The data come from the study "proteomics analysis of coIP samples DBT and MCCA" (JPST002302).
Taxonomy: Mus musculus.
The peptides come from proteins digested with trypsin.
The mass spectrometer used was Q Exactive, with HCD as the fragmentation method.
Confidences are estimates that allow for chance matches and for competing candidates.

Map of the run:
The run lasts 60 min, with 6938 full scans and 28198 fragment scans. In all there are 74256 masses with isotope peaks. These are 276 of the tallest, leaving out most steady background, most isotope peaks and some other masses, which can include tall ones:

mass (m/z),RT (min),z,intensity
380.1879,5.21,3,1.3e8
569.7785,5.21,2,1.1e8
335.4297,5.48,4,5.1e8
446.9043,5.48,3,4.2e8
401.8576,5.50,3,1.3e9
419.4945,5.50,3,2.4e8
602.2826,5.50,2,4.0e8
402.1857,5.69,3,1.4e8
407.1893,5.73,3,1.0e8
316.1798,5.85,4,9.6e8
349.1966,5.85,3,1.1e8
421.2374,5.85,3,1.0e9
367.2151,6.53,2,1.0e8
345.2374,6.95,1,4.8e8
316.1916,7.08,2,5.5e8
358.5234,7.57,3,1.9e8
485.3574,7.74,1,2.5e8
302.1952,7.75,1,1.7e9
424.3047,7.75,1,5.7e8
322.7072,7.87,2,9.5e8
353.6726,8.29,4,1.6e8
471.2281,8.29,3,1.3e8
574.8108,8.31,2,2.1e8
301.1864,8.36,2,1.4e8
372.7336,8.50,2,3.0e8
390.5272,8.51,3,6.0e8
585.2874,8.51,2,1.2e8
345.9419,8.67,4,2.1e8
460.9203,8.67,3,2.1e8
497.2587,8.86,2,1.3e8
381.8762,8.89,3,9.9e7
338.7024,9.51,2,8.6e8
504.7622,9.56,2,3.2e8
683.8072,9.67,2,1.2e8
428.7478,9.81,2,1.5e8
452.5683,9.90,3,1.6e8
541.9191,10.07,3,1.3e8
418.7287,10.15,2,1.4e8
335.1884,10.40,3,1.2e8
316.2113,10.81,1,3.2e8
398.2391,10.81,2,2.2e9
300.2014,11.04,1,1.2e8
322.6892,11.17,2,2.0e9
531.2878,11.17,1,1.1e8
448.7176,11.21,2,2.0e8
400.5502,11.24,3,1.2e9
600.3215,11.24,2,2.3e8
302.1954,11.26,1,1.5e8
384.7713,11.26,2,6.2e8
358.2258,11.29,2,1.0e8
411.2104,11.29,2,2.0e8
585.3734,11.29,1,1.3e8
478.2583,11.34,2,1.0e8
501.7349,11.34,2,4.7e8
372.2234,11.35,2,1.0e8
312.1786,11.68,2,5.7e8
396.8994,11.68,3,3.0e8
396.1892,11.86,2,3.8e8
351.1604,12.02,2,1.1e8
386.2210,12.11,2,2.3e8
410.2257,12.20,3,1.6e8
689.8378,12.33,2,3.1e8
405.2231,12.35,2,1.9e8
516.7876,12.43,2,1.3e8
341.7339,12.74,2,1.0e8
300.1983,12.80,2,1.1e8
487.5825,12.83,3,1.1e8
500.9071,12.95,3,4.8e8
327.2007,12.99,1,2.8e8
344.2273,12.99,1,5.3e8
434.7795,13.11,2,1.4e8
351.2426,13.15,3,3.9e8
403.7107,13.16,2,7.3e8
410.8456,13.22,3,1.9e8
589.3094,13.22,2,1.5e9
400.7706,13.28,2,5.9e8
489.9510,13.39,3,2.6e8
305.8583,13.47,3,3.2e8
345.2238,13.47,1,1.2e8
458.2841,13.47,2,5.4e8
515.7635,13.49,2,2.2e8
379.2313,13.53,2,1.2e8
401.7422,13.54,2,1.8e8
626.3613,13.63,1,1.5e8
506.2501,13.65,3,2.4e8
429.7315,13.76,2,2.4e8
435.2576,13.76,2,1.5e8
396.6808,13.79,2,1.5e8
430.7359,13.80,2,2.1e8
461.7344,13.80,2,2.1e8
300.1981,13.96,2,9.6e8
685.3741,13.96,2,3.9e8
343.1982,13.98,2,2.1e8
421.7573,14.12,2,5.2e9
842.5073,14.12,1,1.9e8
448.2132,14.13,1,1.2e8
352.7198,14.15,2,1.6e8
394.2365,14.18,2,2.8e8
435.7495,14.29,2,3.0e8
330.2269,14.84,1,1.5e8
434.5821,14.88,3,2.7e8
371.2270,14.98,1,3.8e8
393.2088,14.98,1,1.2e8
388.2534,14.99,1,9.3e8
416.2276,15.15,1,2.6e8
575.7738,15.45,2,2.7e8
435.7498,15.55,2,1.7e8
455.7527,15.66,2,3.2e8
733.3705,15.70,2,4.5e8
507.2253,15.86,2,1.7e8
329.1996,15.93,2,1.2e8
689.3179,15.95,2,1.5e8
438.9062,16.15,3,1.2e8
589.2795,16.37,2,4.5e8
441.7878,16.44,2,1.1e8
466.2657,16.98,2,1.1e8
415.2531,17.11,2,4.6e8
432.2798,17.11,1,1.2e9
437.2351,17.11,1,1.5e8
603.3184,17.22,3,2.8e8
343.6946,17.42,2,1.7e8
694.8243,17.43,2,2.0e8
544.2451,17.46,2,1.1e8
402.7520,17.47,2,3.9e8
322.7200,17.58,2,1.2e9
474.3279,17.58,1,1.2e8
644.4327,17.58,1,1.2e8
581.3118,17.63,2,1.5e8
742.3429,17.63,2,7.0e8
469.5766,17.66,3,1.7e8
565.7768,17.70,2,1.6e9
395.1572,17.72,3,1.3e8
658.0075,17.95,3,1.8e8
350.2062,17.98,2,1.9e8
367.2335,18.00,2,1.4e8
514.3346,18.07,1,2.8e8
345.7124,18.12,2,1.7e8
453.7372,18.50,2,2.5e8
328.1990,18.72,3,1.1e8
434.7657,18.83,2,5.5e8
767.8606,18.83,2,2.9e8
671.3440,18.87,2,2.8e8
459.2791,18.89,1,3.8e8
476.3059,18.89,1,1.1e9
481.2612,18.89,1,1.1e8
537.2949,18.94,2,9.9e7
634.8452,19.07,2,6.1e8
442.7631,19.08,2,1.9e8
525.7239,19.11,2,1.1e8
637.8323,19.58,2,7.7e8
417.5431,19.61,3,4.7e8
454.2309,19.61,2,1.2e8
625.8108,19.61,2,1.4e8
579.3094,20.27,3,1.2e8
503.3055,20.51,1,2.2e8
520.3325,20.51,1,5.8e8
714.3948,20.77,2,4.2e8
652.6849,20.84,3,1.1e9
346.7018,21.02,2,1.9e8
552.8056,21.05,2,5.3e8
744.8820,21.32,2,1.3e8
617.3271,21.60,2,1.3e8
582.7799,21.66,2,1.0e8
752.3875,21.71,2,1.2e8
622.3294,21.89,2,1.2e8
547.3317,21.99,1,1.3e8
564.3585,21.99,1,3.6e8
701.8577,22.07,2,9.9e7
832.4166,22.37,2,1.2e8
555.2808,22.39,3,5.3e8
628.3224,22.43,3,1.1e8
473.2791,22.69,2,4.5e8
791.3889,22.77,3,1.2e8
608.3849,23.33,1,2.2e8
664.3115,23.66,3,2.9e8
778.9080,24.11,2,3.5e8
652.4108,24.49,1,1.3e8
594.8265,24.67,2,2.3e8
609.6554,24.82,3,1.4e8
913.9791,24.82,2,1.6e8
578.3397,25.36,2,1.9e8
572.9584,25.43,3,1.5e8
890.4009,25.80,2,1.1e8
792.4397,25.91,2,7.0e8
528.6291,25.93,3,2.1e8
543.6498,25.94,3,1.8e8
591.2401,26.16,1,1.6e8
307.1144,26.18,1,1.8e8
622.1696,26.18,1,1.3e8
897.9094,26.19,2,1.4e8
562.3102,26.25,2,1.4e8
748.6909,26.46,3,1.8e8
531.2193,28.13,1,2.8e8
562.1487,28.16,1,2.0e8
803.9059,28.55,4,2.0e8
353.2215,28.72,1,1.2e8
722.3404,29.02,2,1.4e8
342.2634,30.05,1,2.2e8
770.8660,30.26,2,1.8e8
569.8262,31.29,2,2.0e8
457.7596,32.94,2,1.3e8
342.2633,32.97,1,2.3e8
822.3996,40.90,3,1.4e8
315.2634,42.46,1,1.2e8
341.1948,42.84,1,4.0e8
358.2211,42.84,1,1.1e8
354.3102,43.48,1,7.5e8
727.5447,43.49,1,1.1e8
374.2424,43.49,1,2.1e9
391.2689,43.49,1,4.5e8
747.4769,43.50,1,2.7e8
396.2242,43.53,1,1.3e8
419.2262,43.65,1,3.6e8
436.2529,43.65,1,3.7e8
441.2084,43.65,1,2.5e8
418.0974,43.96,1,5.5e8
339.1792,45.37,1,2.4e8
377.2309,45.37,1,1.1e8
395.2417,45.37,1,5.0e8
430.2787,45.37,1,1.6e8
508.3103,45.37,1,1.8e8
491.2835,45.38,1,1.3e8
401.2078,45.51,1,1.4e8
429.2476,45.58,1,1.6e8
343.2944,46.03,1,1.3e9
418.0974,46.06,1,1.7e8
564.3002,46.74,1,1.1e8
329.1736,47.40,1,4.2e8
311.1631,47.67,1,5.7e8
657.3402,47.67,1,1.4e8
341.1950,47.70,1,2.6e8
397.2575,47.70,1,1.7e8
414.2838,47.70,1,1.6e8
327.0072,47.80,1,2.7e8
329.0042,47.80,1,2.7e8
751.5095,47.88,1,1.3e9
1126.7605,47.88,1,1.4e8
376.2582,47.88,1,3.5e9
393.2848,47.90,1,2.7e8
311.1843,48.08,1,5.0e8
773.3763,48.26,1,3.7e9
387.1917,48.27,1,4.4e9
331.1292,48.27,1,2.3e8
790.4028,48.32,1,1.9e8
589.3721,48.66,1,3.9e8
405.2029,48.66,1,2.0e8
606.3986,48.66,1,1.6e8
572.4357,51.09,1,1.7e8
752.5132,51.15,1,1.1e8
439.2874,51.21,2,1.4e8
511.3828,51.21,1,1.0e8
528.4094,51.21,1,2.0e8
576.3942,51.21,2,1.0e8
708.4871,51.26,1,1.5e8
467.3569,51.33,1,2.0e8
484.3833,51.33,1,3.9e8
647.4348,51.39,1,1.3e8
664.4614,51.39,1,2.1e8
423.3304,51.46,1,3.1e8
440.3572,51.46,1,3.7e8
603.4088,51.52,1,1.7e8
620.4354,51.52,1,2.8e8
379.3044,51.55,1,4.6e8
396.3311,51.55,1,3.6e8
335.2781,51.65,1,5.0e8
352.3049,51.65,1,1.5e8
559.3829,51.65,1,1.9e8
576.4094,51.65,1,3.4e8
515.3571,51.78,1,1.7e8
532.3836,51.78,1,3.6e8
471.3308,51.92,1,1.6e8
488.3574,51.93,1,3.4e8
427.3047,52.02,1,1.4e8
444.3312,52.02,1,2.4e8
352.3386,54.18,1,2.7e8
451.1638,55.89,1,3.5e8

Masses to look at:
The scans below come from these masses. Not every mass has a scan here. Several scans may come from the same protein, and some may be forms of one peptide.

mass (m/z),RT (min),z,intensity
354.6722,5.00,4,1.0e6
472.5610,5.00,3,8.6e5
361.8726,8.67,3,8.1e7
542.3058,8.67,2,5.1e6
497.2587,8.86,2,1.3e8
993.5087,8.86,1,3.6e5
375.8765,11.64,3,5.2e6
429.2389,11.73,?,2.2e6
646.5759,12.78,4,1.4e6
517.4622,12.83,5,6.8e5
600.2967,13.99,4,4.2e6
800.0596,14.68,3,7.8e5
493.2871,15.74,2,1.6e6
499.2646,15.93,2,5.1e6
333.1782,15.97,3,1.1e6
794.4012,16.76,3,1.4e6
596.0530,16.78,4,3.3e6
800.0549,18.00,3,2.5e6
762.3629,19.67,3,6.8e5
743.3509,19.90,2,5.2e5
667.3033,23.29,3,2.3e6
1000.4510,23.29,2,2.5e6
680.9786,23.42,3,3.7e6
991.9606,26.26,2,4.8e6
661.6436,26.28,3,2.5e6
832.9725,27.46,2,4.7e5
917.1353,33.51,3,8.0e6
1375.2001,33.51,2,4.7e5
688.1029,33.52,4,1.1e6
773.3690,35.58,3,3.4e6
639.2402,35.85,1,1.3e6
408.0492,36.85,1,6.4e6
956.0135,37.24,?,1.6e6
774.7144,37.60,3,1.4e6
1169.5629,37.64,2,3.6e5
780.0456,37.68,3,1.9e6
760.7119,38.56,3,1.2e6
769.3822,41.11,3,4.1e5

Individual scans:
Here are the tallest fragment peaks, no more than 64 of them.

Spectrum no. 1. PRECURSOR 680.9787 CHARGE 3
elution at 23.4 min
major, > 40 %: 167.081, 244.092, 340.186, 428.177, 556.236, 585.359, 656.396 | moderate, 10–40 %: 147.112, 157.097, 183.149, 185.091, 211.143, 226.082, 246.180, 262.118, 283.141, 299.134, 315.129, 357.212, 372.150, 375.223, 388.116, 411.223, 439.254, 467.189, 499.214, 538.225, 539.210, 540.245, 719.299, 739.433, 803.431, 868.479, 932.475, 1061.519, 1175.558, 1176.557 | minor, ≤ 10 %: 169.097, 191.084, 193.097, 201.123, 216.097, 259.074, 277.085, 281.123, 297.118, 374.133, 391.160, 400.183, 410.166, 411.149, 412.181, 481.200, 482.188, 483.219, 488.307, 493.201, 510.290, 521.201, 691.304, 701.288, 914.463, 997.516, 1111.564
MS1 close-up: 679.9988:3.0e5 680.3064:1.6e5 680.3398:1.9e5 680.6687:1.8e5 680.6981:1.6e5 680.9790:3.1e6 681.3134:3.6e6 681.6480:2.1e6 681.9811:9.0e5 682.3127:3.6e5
Peak identities:
147.112	y1 +K
246.180	y2 +V
375.223	y3 +E
488.307	y4 +I
585.359	y5 +P
656.396	y6 +A
803.431	y7 +M(+15.99)
932.475	y8 +E
1061.519	y9 +E
1175.558	y10 +N
185.091	b2 +(+42.01)-AA
299.134	b3 +N
428.177	b4 +E
499.214	b5 +A
556.236	b6 +G
719.299	b7 +Y
357.212	y3-H2O
739.433	y7-CH4SO
868.479	y8-CH4SO
914.463	y8-H2O
997.516	y9-CH4SO
1111.564	y10-CH4SO
167.081	b2-H2O
281.123	b3-H2O
410.166	b4-H2O
411.149	b4-NH3
481.200	b5-H2O
482.188	b5-NH3
538.225	b6-H2O
539.210	b6-NH3
701.288	b7-H2O
157.097	a2
400.183	a4
691.304	a7
169.097	int AP
183.149	int PI-CO
211.143	int PI
216.097	int NE-CO
226.082	int NE-H2O
244.092	int NE
259.074	int EM(+15.99)-H2O
262.118	int FN
277.085	int EM(+15.99)
297.118	int ANE-H2O
315.129	int ANE
340.186	int PIE
372.150	int NEAG
391.160	int FNE
411.223	int APIE
439.254	int PIEV
1176.557	y10 13C
Best candidate: (+42.01)-AANEAGYFNEEM(+15.99)APIEVK (confidence 0.80); another sequence or form (confidence 0.20)
Source protein: 3-ketoacyl-CoA thiolase, mitochondrial (Acaa2, Q8BWT1), if the peptide is right

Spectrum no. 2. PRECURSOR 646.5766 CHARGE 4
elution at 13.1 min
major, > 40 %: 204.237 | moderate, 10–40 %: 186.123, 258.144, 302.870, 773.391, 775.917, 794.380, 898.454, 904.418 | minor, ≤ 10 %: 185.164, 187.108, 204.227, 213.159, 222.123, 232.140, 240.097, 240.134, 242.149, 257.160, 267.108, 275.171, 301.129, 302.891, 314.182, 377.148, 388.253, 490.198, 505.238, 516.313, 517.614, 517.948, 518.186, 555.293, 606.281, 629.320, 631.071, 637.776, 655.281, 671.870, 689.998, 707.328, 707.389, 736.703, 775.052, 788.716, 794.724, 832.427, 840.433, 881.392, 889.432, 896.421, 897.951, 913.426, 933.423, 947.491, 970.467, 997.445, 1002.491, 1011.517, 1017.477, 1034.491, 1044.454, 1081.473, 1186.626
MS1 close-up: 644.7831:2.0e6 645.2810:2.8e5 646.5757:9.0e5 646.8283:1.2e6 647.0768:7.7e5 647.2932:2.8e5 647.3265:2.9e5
Peak identities:
275.171	y2 +QK
388.253	y3 +L
516.313	y4 +Q
1186.626	y10
671.870	y11^2 +R
707.389	y12^2 +A
775.917	y13^2 +H
517.614	y13^3
840.433	y14^2 +E
897.951	y15^2 +D
947.491	y16^2 +V
1011.517	y17^2 +Q
186.123	b2 +GK
314.182	b3 +Q
904.418	b8
913.426	b16^2
1034.491	b18^2 +LE
689.998	b18^3
257.160	y2-H2O
258.144	y2-NH3
889.432	y15-NH3^2
377.148	int QTM(+15.99)
490.198	int M(+15.99)QVD
517.948	y13^3 13C
Best candidate: GKQTM(+15.99)QVDEHARPQ(+0.98)TTLEQLQK (confidence 0.95)
Source protein: 3-ketoacyl-CoA thiolase, mitochondrial (Acaa2, Q8BWT1)

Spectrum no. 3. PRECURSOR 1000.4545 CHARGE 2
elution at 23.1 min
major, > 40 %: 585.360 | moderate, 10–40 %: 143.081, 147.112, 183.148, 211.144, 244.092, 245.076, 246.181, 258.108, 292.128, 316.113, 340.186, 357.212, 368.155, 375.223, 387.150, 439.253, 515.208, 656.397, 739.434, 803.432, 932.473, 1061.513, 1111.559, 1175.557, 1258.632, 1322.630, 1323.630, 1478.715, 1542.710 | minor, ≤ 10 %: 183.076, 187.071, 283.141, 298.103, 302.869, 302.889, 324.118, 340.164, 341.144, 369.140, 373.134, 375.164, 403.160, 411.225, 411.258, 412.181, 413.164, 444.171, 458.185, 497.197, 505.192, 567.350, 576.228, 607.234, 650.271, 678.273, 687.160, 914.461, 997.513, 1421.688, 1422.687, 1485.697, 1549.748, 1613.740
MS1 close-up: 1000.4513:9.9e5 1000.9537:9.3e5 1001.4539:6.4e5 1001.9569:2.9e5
Peak identities:
147.112	y1 +K
246.181	y2 +V
375.223	y3 +E
585.360	y5 +PI
656.397	y6 +A
803.432	y7 +M(+15.99)
932.473	y8 +E
1061.513	y9 +E
1175.557	y10 +N
1322.630	y11 +F
1485.697	y12 +Y
1542.710	y13 +G
1613.740	y14 +A
143.081	b2 +AA
258.108	b3 +N(+0.98)
387.150	b4 +E
458.185	b5 +A
515.208	b6 +G
678.273	b7 +Y
357.212	y3-H2O
567.350	y5-H2O
739.434	y7-CH4SO
914.461	y8-H2O
997.513	y9-CH4SO
1111.559	y10-CH4SO
1258.632	y11-CH4SO
1421.688	y12-CH4SO
1478.715	y13-CH4SO
1549.748	y14-CH4SO
369.140	b4-H2O
497.197	b6-H2O
183.148	int PI-CO
187.071	int AN(+0.98)
211.144	int PI
244.092	int NE
245.076	int N(+0.98)E
292.128	int AGY
298.103	int AN(+0.98)E-H2O
316.113	int AN(+0.98)E
340.186	int PIE
373.134	int NEE
411.225	int APIE
439.253	int PIEV
1323.630	y11 13C
1422.687	y12-CH4SO 13C
Best candidate: AAN(+0.98)EAGYFNEEM(+15.99)APIEVK (confidence 0.98)
Source protein: 3-ketoacyl-CoA thiolase, mitochondrial (Acaa2, Q8BWT1)

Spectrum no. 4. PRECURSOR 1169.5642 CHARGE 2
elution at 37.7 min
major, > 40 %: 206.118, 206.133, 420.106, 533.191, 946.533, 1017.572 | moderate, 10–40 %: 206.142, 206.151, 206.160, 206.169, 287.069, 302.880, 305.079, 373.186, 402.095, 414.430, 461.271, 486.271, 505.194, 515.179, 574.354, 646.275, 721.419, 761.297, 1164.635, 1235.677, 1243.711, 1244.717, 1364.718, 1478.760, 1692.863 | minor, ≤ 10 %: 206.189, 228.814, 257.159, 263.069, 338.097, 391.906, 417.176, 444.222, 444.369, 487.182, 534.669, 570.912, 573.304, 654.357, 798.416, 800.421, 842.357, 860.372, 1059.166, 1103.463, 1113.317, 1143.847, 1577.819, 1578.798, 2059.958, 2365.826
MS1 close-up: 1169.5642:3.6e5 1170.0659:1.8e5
Peak identities:
461.271	y4
574.354	y5 +L
721.419	y6 +F
946.533	y8 +PQ
1017.572	y9 +A
1164.635	y10 +F
1235.677	y11 +A
1364.718	y12 +E
1478.760	y13 +N
1577.819	y14 +V
1692.863	y15 +D
305.079	b2 +(+42.01)-DM(+15.99)
420.106	b3 +D
533.191	b4 +L
646.275	b5 +I
761.297	b6 +D
860.372	b7 +V
1103.463	b9 +NE
257.159	y2-H2O
287.069	b2-H2O
402.095	b3-H2O
515.179	b4-H2O
842.357	b7-H2O
505.194	a4
263.069	int M(+15.99)D
373.186	int PQF
444.222	int FAPQ
486.271	int PQFL
573.304	int PQFLS
Best candidate: (+42.01)-DM(+15.99)DLIDVNEAFAPQFLSVQK (confidence 0.75); another sequence or form (confidence 0.25)
Source protein: 3-ketoacyl-CoA thiolase, mitochondrial (Acaa2, Q8BWT1), if the peptide is right

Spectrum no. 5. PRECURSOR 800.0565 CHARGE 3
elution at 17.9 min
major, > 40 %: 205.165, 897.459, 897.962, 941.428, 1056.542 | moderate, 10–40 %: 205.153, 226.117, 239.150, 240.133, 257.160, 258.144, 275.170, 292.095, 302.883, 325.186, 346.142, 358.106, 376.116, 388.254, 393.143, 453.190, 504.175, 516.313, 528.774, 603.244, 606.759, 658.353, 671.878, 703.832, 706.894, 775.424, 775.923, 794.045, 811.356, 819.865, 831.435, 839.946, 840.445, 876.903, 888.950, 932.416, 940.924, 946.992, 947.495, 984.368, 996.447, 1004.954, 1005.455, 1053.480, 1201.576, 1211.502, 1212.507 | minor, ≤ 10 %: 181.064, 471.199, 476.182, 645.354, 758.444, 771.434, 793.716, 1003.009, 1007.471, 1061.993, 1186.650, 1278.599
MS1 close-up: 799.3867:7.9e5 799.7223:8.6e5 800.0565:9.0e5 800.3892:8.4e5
Relative to scan 2, this peptide measures about 185.13 Da lighter. Recurring here: that scan's y3, y4, y10, y11^2, y13^2, y14^2, y15^2 and y16^2.
Peak identities:
275.170	y2 +QK
388.254	y3 +L
516.313	y4 +Q
645.354	y5 +E
758.444	y6 +L
1186.650	y10
671.878	y11^2 +R
775.923	y13^2 +HA
840.445	y14^2 +E
897.962	y15^2 +D
947.495	y16^2 +V
257.160	y2-H2O
258.144	y2-NH3
831.435	y14-H2O^2
888.950	y15-H2O^2
1003.009	y17-NH3^2
1053.480	b18-H2O^2
794.045	precursor-H2O^3
Best candidate: QTM(+15.99)QVDEHARPQ(+0.98)TTLEQLQK (confidence 0.85); another sequence or form (confidence 0.15)
Source protein: 3-ketoacyl-CoA thiolase, mitochondrial (Acaa2, Q8BWT1)

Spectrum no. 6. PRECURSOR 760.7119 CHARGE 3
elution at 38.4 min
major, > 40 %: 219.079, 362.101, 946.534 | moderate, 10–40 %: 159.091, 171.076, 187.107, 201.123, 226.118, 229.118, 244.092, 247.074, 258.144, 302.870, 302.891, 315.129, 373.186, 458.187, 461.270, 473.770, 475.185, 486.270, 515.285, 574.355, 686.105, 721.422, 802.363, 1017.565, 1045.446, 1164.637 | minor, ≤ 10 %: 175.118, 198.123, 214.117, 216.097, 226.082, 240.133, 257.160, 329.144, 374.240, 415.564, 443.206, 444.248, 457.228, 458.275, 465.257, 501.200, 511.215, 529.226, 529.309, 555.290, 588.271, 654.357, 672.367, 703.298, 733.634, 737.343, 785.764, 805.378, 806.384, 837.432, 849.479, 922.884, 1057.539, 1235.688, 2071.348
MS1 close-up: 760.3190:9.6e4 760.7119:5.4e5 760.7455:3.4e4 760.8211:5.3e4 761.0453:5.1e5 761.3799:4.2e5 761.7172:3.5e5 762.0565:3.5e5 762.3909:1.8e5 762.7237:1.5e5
Peak identities:
374.240	y3 +VQK
461.270	y4 +S
574.355	y5 +L
721.422	y6 +F
849.479	y7 +Q
946.534	y8 +P
473.770	y8^2
1017.565	y9 +A
1164.637	y10 +F
247.074	b2 +DM
362.101	b3 +D
475.185	b4 +L
588.271	b5 +I
703.298	b6 +D
802.363	b7 +V
1045.446	b9 +NE
257.160	y2-H2O
258.144	y2-NH3
444.248	y4-NH3
465.257	y8-NH3^2
219.079	a2
187.107	int SV
198.123	int PQ-CO
201.123	int LS
214.117	int VN
216.097	int NE-CO
226.082	int NE-H2O
226.118	int PQ
229.118	int DL
244.092	int NE
315.129	int NEA
329.144	int DVN
373.186	int PQF
457.228	int DLID
458.187	int DVNE
486.270	int PQFL
672.367	int PQFLSV
Best candidate: DMDLIDVNEAFAPQFLSVQK (confidence 0.99)
Source protein: 3-ketoacyl-CoA thiolase, mitochondrial (Acaa2, Q8BWT1)

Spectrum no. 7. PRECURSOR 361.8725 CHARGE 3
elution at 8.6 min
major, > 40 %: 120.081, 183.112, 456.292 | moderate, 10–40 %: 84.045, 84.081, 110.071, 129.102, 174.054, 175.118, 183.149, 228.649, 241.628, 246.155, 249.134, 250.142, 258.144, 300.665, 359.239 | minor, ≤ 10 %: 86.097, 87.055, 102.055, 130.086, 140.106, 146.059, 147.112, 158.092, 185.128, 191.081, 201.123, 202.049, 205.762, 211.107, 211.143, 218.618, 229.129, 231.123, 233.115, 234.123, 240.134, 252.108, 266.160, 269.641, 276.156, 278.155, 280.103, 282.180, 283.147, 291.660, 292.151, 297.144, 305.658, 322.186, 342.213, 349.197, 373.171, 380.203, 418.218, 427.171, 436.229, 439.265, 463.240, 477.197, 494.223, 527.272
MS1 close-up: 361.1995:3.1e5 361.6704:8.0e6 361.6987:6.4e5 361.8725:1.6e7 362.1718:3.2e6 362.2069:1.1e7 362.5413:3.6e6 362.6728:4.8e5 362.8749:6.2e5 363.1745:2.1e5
Peak identities:
175.118	y1 +R
246.155	y2 +A
359.239	y3 +L
456.292	y4 +P
228.649	y4^2
266.160	b2 +KH
380.203	b3 +N
527.272	b4 +F
158.092	y1-NH3
229.129	y2-NH3
342.213	y3-NH3
439.265	y4-NH3
249.134	b2-NH3
305.658	b5-H2O^2
183.149	int PL-CO
185.128	int LA
211.143	int PL
252.108	int HN
282.180	int PLA
84.081	imm(K-NH3)
86.097	imm(L/I)
87.055	imm(N)
110.071	imm(H)
120.081	imm(F)
Best candidate: KHNFTPLAR (confidence 0.99)
Source protein: 3-ketoacyl-CoA thiolase, mitochondrial (Acaa2, Q8BWT1)

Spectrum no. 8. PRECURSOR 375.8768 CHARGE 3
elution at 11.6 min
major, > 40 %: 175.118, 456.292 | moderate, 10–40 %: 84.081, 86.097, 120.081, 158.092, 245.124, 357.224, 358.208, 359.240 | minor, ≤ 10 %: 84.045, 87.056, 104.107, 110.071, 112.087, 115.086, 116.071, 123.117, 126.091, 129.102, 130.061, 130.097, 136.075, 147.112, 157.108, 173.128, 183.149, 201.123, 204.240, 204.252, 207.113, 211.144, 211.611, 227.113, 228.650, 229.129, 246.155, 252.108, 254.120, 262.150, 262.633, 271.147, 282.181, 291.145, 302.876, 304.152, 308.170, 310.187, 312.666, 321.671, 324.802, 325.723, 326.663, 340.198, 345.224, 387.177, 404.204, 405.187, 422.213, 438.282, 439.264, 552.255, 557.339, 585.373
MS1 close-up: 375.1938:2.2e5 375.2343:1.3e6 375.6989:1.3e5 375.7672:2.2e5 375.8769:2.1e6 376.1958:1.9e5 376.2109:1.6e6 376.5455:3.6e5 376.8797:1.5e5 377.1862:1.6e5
Compared with scan 7, the neutral mass is about 42.01 Da heavier. Recurring here: that scan's y1, y2, y3, y4 and y4^2. Shifted by that mass: scan 7's b2 to 308.170, b3 to 422.213.
Peak identities:
175.118	y1 +R
246.155	y2 +A
359.240	y3 +L
456.292	y4 +P
228.650	y4^2
557.339	y5 +T
308.170	b2 +(+42.01)-KH
422.213	b3 +N
211.611	b3^2
157.108	y1-H2O
158.092	y1-NH3
229.129	y2-NH3
438.282	y4-H2O
439.264	y4-NH3
291.145	b2-NH3
404.204	b3-H2O
405.187	b3-NH3
552.255	b4-NH3
326.663	b5-H2O^2
183.149	int PL-CO
211.144	int PL
252.108	int HN
282.181	int PLA
84.081	imm(K-NH3)
86.097	imm(L/I)
87.056	imm(N)
110.071	imm(H)
112.087	imm(R-NH3)
120.081	imm(F)
Best candidate: (+42.01)-KHNFTPLAR (confidence 0.70); another sequence or form (confidence 0.30)
Source protein: 3-ketoacyl-CoA thiolase, mitochondrial (Acaa2, Q8BWT1), if the peptide is right

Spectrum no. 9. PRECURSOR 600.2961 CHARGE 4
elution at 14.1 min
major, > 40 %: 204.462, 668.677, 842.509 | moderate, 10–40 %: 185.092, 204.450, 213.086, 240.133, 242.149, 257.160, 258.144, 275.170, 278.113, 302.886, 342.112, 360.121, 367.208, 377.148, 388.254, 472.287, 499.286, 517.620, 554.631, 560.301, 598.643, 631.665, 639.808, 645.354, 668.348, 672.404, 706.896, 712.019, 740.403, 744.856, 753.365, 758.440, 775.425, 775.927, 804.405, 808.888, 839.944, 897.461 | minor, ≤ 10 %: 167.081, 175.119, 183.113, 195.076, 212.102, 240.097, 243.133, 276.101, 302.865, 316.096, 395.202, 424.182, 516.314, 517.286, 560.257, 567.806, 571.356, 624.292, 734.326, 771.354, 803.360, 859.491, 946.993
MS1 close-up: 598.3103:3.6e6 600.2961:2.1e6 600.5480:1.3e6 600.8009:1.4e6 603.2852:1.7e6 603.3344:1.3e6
Peak identities:
275.170	y2 +QK
388.254	y3 +L
516.314	y4 +Q
645.354	y5 +E
758.440	y6 +L
859.491	y7 +T
706.896	y12^2
775.425	y13^2 +H
517.286	y13^3
839.944	y14^2 +E
560.301	y14^3
897.461	y15^2 +D
598.643	y15^3
946.993	y16^2 +V
631.665	y16^3
377.148	b3 +QTM(+15.99)
257.160	y2-H2O
258.144	y2-NH3
499.286	y4-NH3
212.102	b2-H2O
213.086	b2-NH3
360.121	b3-NH3
517.620	y13^3 13C
775.927	y13^2 13C
Best candidate: QTM(+15.99)Q(+0.98)VDEHARPQTTLEQLQK (confidence 0.35); Q(+0.98)TM(+15.99)QVDEHARPQTTLEQLQK (confidence 0.05); another sequence or form (confidence 0.60)
These differ only in where the modification sits.
Source protein: 3-ketoacyl-CoA thiolase, mitochondrial (Acaa2, Q8BWT1), if the peptide is right

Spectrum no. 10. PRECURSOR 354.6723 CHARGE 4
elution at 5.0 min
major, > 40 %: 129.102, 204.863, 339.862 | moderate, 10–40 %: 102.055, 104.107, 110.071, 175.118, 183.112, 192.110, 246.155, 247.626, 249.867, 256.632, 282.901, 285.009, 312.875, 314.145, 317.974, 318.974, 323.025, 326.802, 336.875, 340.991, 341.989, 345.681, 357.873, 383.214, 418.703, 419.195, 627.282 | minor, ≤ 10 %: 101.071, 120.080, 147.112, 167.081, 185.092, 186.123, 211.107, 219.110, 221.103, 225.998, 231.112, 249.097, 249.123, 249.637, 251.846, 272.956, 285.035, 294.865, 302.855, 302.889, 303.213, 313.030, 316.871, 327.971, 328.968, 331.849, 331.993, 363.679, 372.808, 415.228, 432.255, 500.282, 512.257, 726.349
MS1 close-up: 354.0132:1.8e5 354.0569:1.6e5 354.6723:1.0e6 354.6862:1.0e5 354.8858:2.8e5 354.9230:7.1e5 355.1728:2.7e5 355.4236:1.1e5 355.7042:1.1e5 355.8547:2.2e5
Relative to scan 2, the neutral mass is about 1167.62 Da lighter. Shared peaks include that scan's b2. Moved by the same mass, divided by the ion's charge: that scan's y13^2 to 192.110 (y3^2 here), y14^2 to 256.632 (y4^2 here), y15^2 to 314.145 (y5^2 here), y16^2 to 363.679 (y6^2 here).
Peak identities:
175.118	y1 +R
246.155	y2 +A
383.214	y3 +H
192.110	y3^2
512.257	y4 +E
256.632	y4^2
627.282	y5 +D
314.145	y5^2
726.349	y6 +V
363.679	y6^2
186.123	b2 +GK
415.228	b4 +QT
247.626	y4-H2O^2
418.703	y7-H2O^2
419.195	y7-NH3^2
101.071	imm(Q)
102.055	imm(E)
110.071	imm(H)
Best candidate: GKQTM(+15.99)QVDEHAR (confidence 0.99)
Source protein: 3-ketoacyl-CoA thiolase, mitochondrial (Acaa2, Q8BWT1)

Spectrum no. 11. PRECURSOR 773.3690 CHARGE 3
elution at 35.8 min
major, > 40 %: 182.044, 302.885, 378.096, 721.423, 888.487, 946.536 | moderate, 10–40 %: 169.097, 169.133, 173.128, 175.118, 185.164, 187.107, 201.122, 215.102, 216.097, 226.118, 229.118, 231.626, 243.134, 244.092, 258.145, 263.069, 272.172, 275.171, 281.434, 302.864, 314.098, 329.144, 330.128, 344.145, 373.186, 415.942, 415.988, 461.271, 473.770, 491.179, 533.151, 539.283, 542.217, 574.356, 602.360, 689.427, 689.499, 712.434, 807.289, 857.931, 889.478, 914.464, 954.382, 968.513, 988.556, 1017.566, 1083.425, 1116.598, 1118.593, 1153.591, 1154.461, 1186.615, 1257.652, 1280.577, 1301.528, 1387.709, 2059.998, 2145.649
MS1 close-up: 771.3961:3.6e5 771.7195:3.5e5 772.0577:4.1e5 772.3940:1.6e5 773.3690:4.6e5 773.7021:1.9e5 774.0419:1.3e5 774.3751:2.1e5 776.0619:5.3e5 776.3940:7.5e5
Compared with scan 6, the neutral mass is about 37.97 Da heavier. Shared peaks include scan 6's y4, y5, y6, y8, y8^2 and y9. Shifted by that mass: that scan's b9 to 1083.425.
Peak identities:
275.171	y2 +QK
461.271	y4 +SV
574.356	y5 +L
721.423	y6 +F
946.536	y8 +PQ
473.770	y8^2
1017.566	y9 +A
914.464	y16^2
263.069	b2 +DM(+15.99)
378.096	b3 +D
491.179	b4 +L
954.382	b8
1083.425	b9 +E
1154.461	b10 +A
1301.528	b11 +F
258.145	y2-NH3
314.098	b3-CH4SO
373.186	int PQF
Best candidate: DM(+15.99)DLIDVNEAFAPQFLSVQK plus a sodium ion in place of a proton (+21.982 Da), site not determined (confidence 0.90)
Source protein: 3-ketoacyl-CoA thiolase, mitochondrial (Acaa2, Q8BWT1)

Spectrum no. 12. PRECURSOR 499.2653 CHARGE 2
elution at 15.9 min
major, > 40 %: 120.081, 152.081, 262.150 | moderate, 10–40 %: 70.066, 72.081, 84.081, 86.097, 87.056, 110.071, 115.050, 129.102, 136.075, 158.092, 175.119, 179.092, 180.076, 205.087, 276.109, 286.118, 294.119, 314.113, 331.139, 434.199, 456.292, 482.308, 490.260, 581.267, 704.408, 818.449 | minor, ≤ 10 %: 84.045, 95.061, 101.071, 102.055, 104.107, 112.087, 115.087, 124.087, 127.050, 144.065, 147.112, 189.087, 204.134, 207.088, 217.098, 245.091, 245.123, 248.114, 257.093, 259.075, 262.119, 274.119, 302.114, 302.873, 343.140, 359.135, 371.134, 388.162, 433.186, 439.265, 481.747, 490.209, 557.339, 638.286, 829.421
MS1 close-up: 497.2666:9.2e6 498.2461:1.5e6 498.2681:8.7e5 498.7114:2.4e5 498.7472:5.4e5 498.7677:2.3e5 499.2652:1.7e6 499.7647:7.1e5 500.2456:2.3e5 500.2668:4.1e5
Compared with scan 7, the neutral mass is about 86.08 Da lighter. Recurring here: scan 7's y1 and y4. Shifted by that mass: that scan's b2 to 180.076 (b1 here), b3 to 294.119 (b2 here).
Peak identities:
175.119	y1 +R
456.292	y4 +PLA
557.339	y5 +T
704.408	y6 +F
818.449	y7 +N
180.076	b1 +(+42.01)-H
294.119	b2 +N
158.092	y1-NH3
439.265	y4-NH3
276.109	b2-H2O
152.081	a1
490.260	precursor-H2O^2
262.119	int NF
70.066	imm(P)
86.097	imm(L/I)
87.056	imm(N)
110.071	imm(H)
112.087	imm(R-NH3)
120.081	imm(F)
Best candidate: (+42.01)-HNFTPLAR (confidence 0.90)
Source protein: 3-ketoacyl-CoA thiolase, mitochondrial (Acaa2, Q8BWT1)

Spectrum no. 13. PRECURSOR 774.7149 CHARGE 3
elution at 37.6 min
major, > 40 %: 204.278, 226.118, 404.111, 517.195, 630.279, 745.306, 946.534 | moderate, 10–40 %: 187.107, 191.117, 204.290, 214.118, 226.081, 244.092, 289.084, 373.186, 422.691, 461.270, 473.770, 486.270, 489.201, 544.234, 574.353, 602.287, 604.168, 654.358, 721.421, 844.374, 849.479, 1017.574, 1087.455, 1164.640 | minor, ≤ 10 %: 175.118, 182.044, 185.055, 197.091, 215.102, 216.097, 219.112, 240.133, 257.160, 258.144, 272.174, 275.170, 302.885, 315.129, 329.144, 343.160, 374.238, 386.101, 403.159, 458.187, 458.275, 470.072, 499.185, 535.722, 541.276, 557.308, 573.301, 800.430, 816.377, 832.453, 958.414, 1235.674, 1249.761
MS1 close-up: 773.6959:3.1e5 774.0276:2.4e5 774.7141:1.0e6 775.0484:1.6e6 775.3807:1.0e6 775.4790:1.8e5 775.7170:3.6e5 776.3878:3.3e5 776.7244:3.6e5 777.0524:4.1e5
Relative to scan 6, this peptide measures about 42.01 Da heavier. The peaks in common include scan 6's y4, y5, y6, y7, y8, y8^2, y9 and y10. Moved by the same mass: scan 6's b2 to 289.084, b3 to 404.111, b4 to 517.195, b5 to 630.279, b6 to 745.306.
Peak identities:
275.170	y2 +QK
374.238	y3 +V
461.270	y4 +S
574.353	y5 +L
721.421	y6 +F
849.479	y7 +Q
946.534	y8 +P
473.770	y8^2
1017.574	y9 +A
1164.640	y10 +F
1235.674	y11 +A
289.084	b2 +(+42.01)-DM
404.111	b3 +D
517.195	b4 +L
630.279	b5 +I
745.306	b6 +D
844.374	b7 +V
958.414	b8 +N
1087.455	b9 +E
257.160	y2-H2O
258.144	y2-NH3
832.453	y7-NH3
386.101	b3-H2O
499.185	b4-H2O
489.201	a4
602.287	a5
816.377	a7
187.107	int SV
191.117	int AF-CO
214.118	int VN
215.102	int DV
216.097	int NE-CO
219.112	int AF
226.081	int NE-H2O
226.118	int PQ
244.092	int NE
315.129	int NEA
329.144	int DVN
343.160	int VNE
373.186	int PQF
458.187	int DVNE
486.270	int PQFL
573.301	int PQFLS
Best candidate: (+42.01)-DMDLIDVNEAFAPQFLSVQK (confidence 0.90)
Source protein: 3-ketoacyl-CoA thiolase, mitochondrial (Acaa2, Q8BWT1)

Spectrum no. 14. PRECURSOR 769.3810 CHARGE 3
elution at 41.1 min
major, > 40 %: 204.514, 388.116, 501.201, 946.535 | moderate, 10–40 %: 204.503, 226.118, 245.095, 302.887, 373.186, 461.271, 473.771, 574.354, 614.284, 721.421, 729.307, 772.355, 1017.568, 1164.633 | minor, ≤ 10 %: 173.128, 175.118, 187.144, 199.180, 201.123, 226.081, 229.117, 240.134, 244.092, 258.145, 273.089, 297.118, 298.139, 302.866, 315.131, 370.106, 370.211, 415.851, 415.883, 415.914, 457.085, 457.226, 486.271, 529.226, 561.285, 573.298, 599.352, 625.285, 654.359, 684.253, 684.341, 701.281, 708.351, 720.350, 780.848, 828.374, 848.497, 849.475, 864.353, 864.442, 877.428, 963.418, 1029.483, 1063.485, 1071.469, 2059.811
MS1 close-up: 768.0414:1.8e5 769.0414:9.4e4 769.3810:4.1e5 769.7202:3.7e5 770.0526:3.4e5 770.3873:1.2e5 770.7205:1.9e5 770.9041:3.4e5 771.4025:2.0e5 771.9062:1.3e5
Relative to scan 6, this peptide measures about 26.01 Da heavier. The peaks in common include that scan's y4, y5, y6, y7, y8, y8^2, y9 and y10. Moved by the same mass: that scan's b2 to 273.089, b3 to 388.116, b4 to 501.201, b5 to 614.284, b6 to 729.307.
Peak identities:
461.271	y4
574.354	y5 +L
721.421	y6 +F
849.475	y7 +Q
946.535	y8 +P
473.771	y8^2
1017.568	y9 +A
1164.633	y10 +F
273.089	b2 +(+26.02)-DM
388.116	b3 +D
501.201	b4 +L
614.284	b5 +I
729.307	b6 +D
828.374	b7 +V
1071.469	b9 +NE
258.145	y2-NH3
370.106	b3-H2O
245.095	a2
173.128	int LS-CO
201.123	int LS
226.081	int NE-H2O
226.118	int PQ
229.117	int DL
244.092	int NE
297.118	int NEA-H2O
315.131	int NEA
373.186	int PQF
457.226	int DLID
486.271	int PQFL
573.298	int PQFLS
Best candidate: (+26.02)-DMDLIDVNEAFAPQFLSVQK (confidence 0.90)
Source protein: 3-ketoacyl-CoA thiolase, mitochondrial (Acaa2, Q8BWT1)

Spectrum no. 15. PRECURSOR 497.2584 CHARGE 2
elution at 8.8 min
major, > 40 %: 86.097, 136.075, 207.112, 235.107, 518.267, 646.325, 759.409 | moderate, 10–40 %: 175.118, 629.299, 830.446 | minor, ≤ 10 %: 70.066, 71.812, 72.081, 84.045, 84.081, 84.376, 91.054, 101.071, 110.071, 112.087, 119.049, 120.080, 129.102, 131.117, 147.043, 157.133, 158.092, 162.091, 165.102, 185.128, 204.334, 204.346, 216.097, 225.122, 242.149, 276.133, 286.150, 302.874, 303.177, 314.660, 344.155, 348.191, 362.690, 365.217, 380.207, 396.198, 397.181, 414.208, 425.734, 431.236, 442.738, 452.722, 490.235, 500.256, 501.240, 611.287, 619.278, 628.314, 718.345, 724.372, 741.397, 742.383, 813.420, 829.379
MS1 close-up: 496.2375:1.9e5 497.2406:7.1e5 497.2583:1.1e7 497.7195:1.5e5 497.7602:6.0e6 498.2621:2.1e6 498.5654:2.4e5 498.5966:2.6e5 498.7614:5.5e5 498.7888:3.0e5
Peak identities:
175.118	y1 +R
303.177	y2 +Q
431.236	y3 +Q
518.267	y4 +S
646.325	y5 +Q
759.409	y6 +L
380.207	y6^2
830.446	y7 +A
235.107	b2 +YA
348.191	b3 +L
158.092	y1-NH3
286.150	y2-NH3
414.208	y3-NH3
500.256	y4-H2O
501.240	y4-NH3
628.314	y5-H2O
629.299	y5-NH3
314.660	y5-H2O^2
741.397	y6-H2O
742.383	y6-NH3
813.420	y7-NH3
207.112	a2
157.133	int AL-CO
185.128	int AL
216.097	int QS
242.149	int LQ
344.155	int QSQ
84.045	imm(Q-NH3)
86.097	imm(L/I)
101.071	imm(Q)
112.087	imm(R-NH3)
136.075	imm(Y)
Best candidate: YALQSQQR (confidence 0.99)
Source protein: 3-ketoacyl-CoA thiolase, mitochondrial (Acaa2, Q8BWT1)

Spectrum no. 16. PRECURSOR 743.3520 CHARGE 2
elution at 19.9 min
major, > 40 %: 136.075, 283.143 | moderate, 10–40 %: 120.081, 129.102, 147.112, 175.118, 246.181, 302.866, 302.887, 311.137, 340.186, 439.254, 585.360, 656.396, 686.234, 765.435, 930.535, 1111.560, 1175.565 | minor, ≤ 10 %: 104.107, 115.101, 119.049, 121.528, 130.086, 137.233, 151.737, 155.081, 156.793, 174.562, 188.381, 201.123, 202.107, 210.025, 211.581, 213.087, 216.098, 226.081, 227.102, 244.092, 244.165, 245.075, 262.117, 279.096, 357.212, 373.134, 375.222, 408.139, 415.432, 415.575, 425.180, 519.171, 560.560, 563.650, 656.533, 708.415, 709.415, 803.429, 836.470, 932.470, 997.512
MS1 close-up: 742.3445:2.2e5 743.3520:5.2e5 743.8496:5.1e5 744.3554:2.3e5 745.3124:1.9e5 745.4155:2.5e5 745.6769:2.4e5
Relative to scan 3, the neutral mass is about 514.21 Da lighter. The peaks in common include scan 3's y1, y2, y3, y5, y6, y7, y8 and y10.
Peak identities:
147.112	y1 +K
246.181	y2 +V
375.222	y3 +E
585.360	y5 +PI
656.396	y6 +A
803.429	y7 +M(+15.99)
932.470	y8 +E
1175.565	y10 +NE
311.137	b2 +YF
425.180	b3 +N
129.102	y1-H2O
130.086	y1-NH3
357.212	y3-H2O
997.512	y9-CH4SO
1111.560	y10-CH4SO
283.143	a2
216.098	int NE-CO
226.081	int NE-H2O
244.092	int NE
262.117	int FN
340.186	int PIE
373.134	int NEE
439.254	int PIEV
120.081	imm(F)
136.075	imm(Y)
Best candidate: YFNEEM(+15.99)APIEVK (confidence 0.99)
Source protein: 3-ketoacyl-CoA thiolase, mitochondrial (Acaa2, Q8BWT1)

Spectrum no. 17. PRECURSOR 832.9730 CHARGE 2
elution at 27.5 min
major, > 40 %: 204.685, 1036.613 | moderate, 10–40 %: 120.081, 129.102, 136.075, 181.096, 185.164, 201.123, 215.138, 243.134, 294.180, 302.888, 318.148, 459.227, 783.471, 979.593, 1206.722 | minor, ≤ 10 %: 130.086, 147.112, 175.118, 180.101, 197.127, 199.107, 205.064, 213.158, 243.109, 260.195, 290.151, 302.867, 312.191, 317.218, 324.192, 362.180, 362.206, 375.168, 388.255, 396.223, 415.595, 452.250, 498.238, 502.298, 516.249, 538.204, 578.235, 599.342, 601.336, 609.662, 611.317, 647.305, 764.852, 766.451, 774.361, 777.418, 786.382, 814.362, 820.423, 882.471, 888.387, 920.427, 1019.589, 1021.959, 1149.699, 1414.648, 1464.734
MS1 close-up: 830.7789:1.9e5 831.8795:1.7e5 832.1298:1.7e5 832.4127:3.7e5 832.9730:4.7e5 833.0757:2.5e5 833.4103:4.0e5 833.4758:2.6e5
Peak identities:
147.112	y1 +K
260.195	y2 +L
388.255	y4 +GA
502.298	y5 +N
783.471	y8 +PAI
979.593	y10 +PV
1036.613	y11 +G
1149.699	y12 +I
1206.722	y13 +G
199.107	b2 +PT
312.191	b3 +I
459.227	b4 +M(+15.99)
516.249	b5 +G
882.471	b9
129.102	y1-H2O
130.086	y1-NH3
766.451	y8-NH3
1019.589	y11-NH3
181.096	b2-H2O
294.180	b3-H2O
452.250	b5-CH4SO
498.238	b5-H2O
611.317	b6-H2O
243.109	int NGA
318.148	int IM(+15.99)G
375.168	int M(+15.99)GIG
396.223	int PAIN
Best candidate: PTIM(+15.99)GIGPVPAINGALK (confidence 0.99)
Source protein: 3-ketoacyl-CoA thiolase, mitochondrial (Acaa2, Q8BWT1)

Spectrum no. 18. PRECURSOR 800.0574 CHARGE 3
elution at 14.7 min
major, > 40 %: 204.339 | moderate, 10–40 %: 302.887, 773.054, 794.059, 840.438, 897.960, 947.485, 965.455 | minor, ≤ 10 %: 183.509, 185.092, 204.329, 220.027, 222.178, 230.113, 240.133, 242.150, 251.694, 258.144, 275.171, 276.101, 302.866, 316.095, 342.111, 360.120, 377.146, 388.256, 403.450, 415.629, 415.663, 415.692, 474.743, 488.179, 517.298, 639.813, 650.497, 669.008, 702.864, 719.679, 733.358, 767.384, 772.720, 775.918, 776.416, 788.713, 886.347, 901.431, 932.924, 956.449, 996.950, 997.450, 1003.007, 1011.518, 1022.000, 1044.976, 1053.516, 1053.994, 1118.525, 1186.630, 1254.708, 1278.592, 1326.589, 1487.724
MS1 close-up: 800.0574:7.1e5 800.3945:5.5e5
The same precursor as scan 5, but 3 min earlier. A modification may sit on another residue here, which would move the fragments between the two sites. Recurring here: that scan's y2, y3, y10, y13^2, y14^2, y15^2 and y16^2.
Peak identities:
275.171	y2 +QK
388.256	y3 +L
517.298	y4 +Q(+0.98)
1186.630	y10
775.918	y13^2 +HAR
840.438	y14^2 +E
897.960	y15^2 +D
947.485	y16^2 +V
1011.518	y17^2 +Q
230.113	b2 +QT
377.146	b3 +M(+15.99)
258.144	y2-NH3
1003.007	y17-NH3^2
360.120	b3-NH3
488.179	b4-NH3
932.924	b16-NH3^2
996.950	b17-H2O^2
997.450	b17-NH3^2
1053.994	b18-NH3^2
794.059	precursor-H2O^3
776.416	y13^2 13C
Best candidate: QTM(+15.99)QVDEHARPQTTLEQ(+0.98)LQK (confidence 0.90); QTM(+15.99)QVDEHARPQ(+0.98)TTLEQLQK (confidence 0.05)
These differ only in where the modification sits.
Source protein: 3-ketoacyl-CoA thiolase, mitochondrial (Acaa2, Q8BWT1)

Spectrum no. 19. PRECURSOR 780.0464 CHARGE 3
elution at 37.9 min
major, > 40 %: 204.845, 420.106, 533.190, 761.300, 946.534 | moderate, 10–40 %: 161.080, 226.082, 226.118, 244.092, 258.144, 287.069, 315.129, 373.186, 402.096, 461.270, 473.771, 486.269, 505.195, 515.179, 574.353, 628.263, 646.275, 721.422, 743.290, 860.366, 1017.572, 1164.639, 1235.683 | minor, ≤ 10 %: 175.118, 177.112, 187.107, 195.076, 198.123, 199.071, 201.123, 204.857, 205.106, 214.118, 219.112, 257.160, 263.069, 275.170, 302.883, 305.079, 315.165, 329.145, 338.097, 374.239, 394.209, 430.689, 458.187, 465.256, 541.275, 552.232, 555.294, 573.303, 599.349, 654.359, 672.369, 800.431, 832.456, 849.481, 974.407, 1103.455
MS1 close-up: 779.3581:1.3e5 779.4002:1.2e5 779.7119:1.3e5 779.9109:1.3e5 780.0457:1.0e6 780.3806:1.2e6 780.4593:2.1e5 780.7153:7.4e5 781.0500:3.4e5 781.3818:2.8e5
Compared with scan 13, the neutral mass is about 15.99 Da heavier. The peaks in common include scan 13's y5, y6, y7, y8, y8^2, y9, y10 and y11. Shifted by that mass: scan 13's b2 to 305.079, b3 to 420.106, b4 to 533.190, b5 to 646.275, b6 to 761.300.
Peak identities:
275.170	y2 +QK
374.239	y3 +V
461.270	y4 +S
574.353	y5 +L
721.422	y6 +F
849.481	y7 +Q
946.534	y8 +P
473.771	y8^2
1017.572	y9 +A
1164.639	y10 +F
1235.683	y11 +A
305.079	b2 +(+42.01)-DM(+15.99)
420.106	b3 +D
533.190	b4 +L
646.275	b5 +I
761.300	b6 +D
860.366	b7 +V
974.407	b8 +N
1103.455	b9 +E
257.160	y2-H2O
258.144	y2-NH3
832.456	y7-NH3
465.256	y8-NH3^2
287.069	b2-H2O
402.096	b3-H2O
515.179	b4-H2O
628.263	b5-H2O
743.290	b6-H2O
505.195	a4
187.107	int SV
198.123	int PQ-CO
201.123	int LS
214.118	int VN
219.112	int AF
226.082	int NE-H2O
226.118	int PQ
244.092	int NE
263.069	int M(+15.99)D
315.129	int NEA
315.165	int SVQ
329.145	int DVN
373.186	int PQF
458.187	int DVNE
486.269	int PQFL
573.303	int PQFLS
672.369	int PQFLSV
Best candidate: (+42.01)-DM(+15.99)DLIDVNEAFAPQFLSVQK (confidence 0.85); another sequence or form (confidence 0.15)
Source protein: 3-ketoacyl-CoA thiolase, mitochondrial (Acaa2, Q8BWT1)

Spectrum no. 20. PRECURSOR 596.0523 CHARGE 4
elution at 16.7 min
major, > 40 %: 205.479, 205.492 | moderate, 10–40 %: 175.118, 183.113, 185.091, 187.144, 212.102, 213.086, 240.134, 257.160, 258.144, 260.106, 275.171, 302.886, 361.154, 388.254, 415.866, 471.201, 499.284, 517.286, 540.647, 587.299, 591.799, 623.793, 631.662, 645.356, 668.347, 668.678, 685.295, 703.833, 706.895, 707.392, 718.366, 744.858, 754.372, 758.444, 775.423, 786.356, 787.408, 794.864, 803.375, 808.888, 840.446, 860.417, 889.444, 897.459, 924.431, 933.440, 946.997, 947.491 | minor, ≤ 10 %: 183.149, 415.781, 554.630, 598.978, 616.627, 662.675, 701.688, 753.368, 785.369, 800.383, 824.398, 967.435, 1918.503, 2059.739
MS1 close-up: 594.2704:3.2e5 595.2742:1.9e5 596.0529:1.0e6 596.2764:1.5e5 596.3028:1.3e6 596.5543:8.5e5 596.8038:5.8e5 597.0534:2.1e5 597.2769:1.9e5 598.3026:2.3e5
Against scan 5, the neutral mass is about 16.97 Da lighter. Recurring here: that scan's y2, y3, y5 and y6.
Peak identities:
275.171	y2 +QK
388.254	y3 +L
645.356	y5 +EQ
758.444	y6 +L
706.895	y12^2
775.423	y13^2 +H
517.286	y13^3
897.459	y15^2 +DE
946.997	y16^2 +V
631.662	y16^3
361.154	b3 +QTM
933.440	b16^2
257.160	y2-H2O
258.144	y2-NH3
499.284	y4-NH3
212.102	b2-H2O
213.086	b2-NH3
471.201	b4-H2O
685.295	b6-H2O
803.375	b14-H2O^2
860.417	b15-NH3^2
924.431	b16-H2O^2
591.799	precursor-NH3^4
707.392	y12^2 13C
947.491	y16^2 13C
Best candidate: QTMQVDEHARPQTTLEQLQK (confidence 0.99)
Source protein: 3-ketoacyl-CoA thiolase, mitochondrial (Acaa2, Q8BWT1)

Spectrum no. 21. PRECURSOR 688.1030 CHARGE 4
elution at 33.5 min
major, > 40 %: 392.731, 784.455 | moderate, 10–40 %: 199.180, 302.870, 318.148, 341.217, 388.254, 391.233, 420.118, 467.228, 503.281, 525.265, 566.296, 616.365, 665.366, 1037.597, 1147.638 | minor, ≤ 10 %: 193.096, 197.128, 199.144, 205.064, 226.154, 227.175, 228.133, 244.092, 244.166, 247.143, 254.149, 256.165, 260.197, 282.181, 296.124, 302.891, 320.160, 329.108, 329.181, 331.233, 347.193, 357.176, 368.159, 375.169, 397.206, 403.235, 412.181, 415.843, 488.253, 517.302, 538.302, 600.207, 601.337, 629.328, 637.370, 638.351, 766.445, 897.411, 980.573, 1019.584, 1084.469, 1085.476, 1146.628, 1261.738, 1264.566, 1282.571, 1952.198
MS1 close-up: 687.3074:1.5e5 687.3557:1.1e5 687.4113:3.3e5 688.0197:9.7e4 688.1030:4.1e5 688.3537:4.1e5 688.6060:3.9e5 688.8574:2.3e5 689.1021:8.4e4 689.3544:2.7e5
Peak identities:
260.197	y2 +LK
331.233	y3 +A
388.254	y4 +G
503.281	y5 +N(+0.98)
616.365	y6 +I
784.455	y8 +PA
392.731	y8^2
980.573	y10 +PV
1037.597	y11 +G
199.144	b2 +VV
256.165	b3 +G
566.296	b5 +YF
665.366	b6 +V
1084.469	b10
1282.571	b12 +PT
1264.566	b12-H2O
538.302	a5
637.370	a6
197.128	int PV
205.064	int M(+15.99)G
228.133	int GIG
244.092	int N(+0.98)GA
247.143	int FV
254.149	int GPV
282.181	int PAI
318.148	int IM(+15.99)G
320.160	int VGY
357.176	int AIN(+0.98)G
368.159	int GYF
375.169	int M(+15.99)GIG
397.206	int PAIN(+0.98)
420.118	int SGC(+57.02)D
467.228	int VGYF
525.265	int PAIN(+0.98)GA
629.328	int PTIM(+15.99)GI
1085.476	b10 13C
Best candidate: VVGYFVSGC(+57.02)DPTIM(+15.99)GIGPVPAIN(+0.98)GALK (confidence 0.98)
Source protein: 3-ketoacyl-CoA thiolase, mitochondrial (Acaa2, Q8BWT1)

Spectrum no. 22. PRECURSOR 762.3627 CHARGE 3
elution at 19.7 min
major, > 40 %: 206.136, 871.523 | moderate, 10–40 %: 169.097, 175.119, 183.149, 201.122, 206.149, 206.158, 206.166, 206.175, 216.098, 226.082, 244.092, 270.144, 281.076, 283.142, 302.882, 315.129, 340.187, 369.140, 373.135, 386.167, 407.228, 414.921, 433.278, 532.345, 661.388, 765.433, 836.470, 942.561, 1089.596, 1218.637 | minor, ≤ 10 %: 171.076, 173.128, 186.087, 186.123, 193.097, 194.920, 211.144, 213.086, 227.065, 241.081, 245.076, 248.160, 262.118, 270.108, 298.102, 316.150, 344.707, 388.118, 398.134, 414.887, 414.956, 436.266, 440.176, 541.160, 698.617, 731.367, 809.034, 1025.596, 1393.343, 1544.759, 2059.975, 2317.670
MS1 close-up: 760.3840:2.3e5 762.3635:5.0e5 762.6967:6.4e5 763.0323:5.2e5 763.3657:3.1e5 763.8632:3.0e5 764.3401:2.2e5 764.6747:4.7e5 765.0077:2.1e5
Peak identities:
248.160	y2 +TK
433.278	y3 +K(+57.02)
532.345	y4 +V
661.388	y5 +E
871.523	y7 +PI
436.266	y7^2
942.561	y8 +A
1089.596	y9 +M(+15.99)
1218.637	y10 +E
731.367	y12^2 +NE
386.167	b4
1025.596	y9-CH4SO
369.140	b4-NH3
440.176	b5-NH3
315.129	int ANE
340.187	int PIE
373.135	int NEE
Best candidate: AANEAGYFNEEM(+15.99)APIEVK(+57.02)TK (confidence 0.90)
Source protein: 3-ketoacyl-CoA thiolase, mitochondrial (Acaa2, Q8BWT1)

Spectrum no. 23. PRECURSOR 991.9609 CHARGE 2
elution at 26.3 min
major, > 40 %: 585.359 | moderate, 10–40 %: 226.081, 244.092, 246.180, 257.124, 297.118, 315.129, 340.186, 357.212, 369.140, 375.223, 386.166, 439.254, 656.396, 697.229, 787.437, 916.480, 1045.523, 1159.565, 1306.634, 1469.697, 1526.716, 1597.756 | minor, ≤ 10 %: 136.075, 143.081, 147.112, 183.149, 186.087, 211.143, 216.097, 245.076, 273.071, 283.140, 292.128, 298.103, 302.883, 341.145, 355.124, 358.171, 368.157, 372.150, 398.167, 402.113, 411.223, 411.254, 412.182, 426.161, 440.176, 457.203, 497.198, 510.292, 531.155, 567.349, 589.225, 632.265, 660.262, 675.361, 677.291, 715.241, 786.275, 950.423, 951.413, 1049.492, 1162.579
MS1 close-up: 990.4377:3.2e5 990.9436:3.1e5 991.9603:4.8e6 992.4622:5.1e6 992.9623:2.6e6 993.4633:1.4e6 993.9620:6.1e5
Relative to scan 3, this peptide measures about 16.99 Da lighter. Recurring here: that scan's b2, y1, y2, y3, y5 and y6.
Peak identities:
147.112	y1 +K
246.180	y2 +V
375.223	y3 +E
585.359	y5 +PI
656.396	y6 +A
787.437	y7 +M
916.480	y8 +E
1045.523	y9 +E
1159.565	y10 +N
1306.634	y11 +F
1469.697	y12 +Y
1526.716	y13 +G
1597.756	y14 +A
143.081	b2 +AA
257.124	b3 +N
386.166	b4 +E
457.203	b5 +A
677.291	b7 +GY
357.212	y3-H2O
567.349	y5-H2O
368.157	b4-H2O
369.140	b4-NH3
440.176	b5-NH3
497.198	b6-NH3
660.262	b7-NH3
358.171	a4
183.149	int PI-CO
186.087	int AN
211.143	int PI
216.097	int NE-CO
226.081	int NE-H2O
244.092	int NE
292.128	int AGY
297.118	int ANE-H2O
315.129	int ANE
340.186	int PIE
372.150	int NEAG
411.223	int APIE
439.254	int PIEV
136.075	imm(Y)
Best candidate: AANEAGYFNEEMAPIEVK (confidence 0.99)
Source protein: 3-ketoacyl-CoA thiolase, mitochondrial (Acaa2, Q8BWT1)

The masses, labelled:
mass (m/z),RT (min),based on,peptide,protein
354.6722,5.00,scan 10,GKQTM(+15.99)QVDEHAR,Acaa2
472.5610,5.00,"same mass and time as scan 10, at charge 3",GKQTM(+15.99)QVDEHAR,Acaa2
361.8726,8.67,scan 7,KHNFTPLAR,Acaa2
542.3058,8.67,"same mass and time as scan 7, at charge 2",KHNFTPLAR,Acaa2
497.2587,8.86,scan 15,YALQSQQR,Acaa2
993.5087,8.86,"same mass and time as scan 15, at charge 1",YALQSQQR,Acaa2
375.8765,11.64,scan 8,(+42.01)-KHNFTPLAR (uncertain),"Acaa2, if the peptide is right"
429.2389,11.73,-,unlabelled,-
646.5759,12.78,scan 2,GKQTM(+15.99)QVDEHARPQ(+0.98)TTLEQLQK,Acaa2
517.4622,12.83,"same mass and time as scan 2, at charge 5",GKQTM(+15.99)QVDEHARPQ(+0.98)TTLEQLQK,Acaa2
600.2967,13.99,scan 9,QTM(+15.99)Q(+0.98)VDEHARPQTTLEQLQK (only a guess),"Acaa2, if the peptide is right"
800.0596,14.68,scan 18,QTM(+15.99)QVDEHARPQTTLEQ(+0.98)LQK (site uncertain),Acaa2
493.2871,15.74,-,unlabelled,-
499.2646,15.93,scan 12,(+42.01)-HNFTPLAR,Acaa2
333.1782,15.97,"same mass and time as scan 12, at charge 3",(+42.01)-HNFTPLAR,Acaa2
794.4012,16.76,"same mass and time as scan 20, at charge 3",QTMQVDEHARPQTTLEQLQK,Acaa2
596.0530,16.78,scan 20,QTMQVDEHARPQTTLEQLQK,Acaa2
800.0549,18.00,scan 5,QTM(+15.99)QVDEHARPQ(+0.98)TTLEQLQK,Acaa2
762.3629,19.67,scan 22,AANEAGYFNEEM(+15.99)APIEVK(+57.02)TK,Acaa2
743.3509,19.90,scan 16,YFNEEM(+15.99)APIEVK,Acaa2
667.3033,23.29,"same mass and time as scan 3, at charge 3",AAN(+0.98)EAGYFNEEM(+15.99)APIEVK,Acaa2
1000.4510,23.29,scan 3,AAN(+0.98)EAGYFNEEM(+15.99)APIEVK,Acaa2
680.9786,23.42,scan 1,(+42.01)-AANEAGYFNEEM(+15.99)APIEVK (uncertain),"Acaa2, if the peptide is right"
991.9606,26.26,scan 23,AANEAGYFNEEMAPIEVK,Acaa2
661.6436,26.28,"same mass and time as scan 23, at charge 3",AANEAGYFNEEMAPIEVK,Acaa2
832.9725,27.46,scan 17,PTIM(+15.99)GIGPVPAINGALK,Acaa2
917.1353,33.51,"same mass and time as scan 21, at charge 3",VVGYFVSGC(+57.02)DPTIM(+15.99)GIGPVPAIN(+0.98)GALK,Acaa2
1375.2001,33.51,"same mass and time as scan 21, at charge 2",VVGYFVSGC(+57.02)DPTIM(+15.99)GIGPVPAIN(+0.98)GALK,Acaa2
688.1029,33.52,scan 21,VVGYFVSGC(+57.02)DPTIM(+15.99)GIGPVPAIN(+0.98)GALK,Acaa2
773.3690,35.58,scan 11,"DM(+15.99)DLIDVNEAFAPQFLSVQK, carrying a sodium ion in place of a proton (+21.982 Da) at an undetermined site",Acaa2
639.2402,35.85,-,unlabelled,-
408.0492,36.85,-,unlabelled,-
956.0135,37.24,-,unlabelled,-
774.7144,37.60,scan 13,(+42.01)-DMDLIDVNEAFAPQFLSVQK,Acaa2
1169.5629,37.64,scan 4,(+42.01)-DM(+15.99)DLIDVNEAFAPQFLSVQK (uncertain),"Acaa2, if the peptide is right"
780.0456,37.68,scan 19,(+42.01)-DM(+15.99)DLIDVNEAFAPQFLSVQK,Acaa2
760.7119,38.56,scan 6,DMDLIDVNEAFAPQFLSVQK,Acaa2
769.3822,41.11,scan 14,(+26.02)-DMDLIDVNEAFAPQFLSVQK,Acaa2

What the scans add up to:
- Scans 2, 3, 5, 6, 7, 10, 11, 12, 13, 14, 15, 16, 17, 18, 19, 20, 21, 22 and 23: 12 peptides of 3-ketoacyl-CoA thiolase, mitochondrial (Acaa2, Q8BWT1). These scans cover residues 182-189, 192-211, 213-234, 270-305 and 313-332 of its 397 residues. Scans 1, 4, 8 and 9 may belong here too.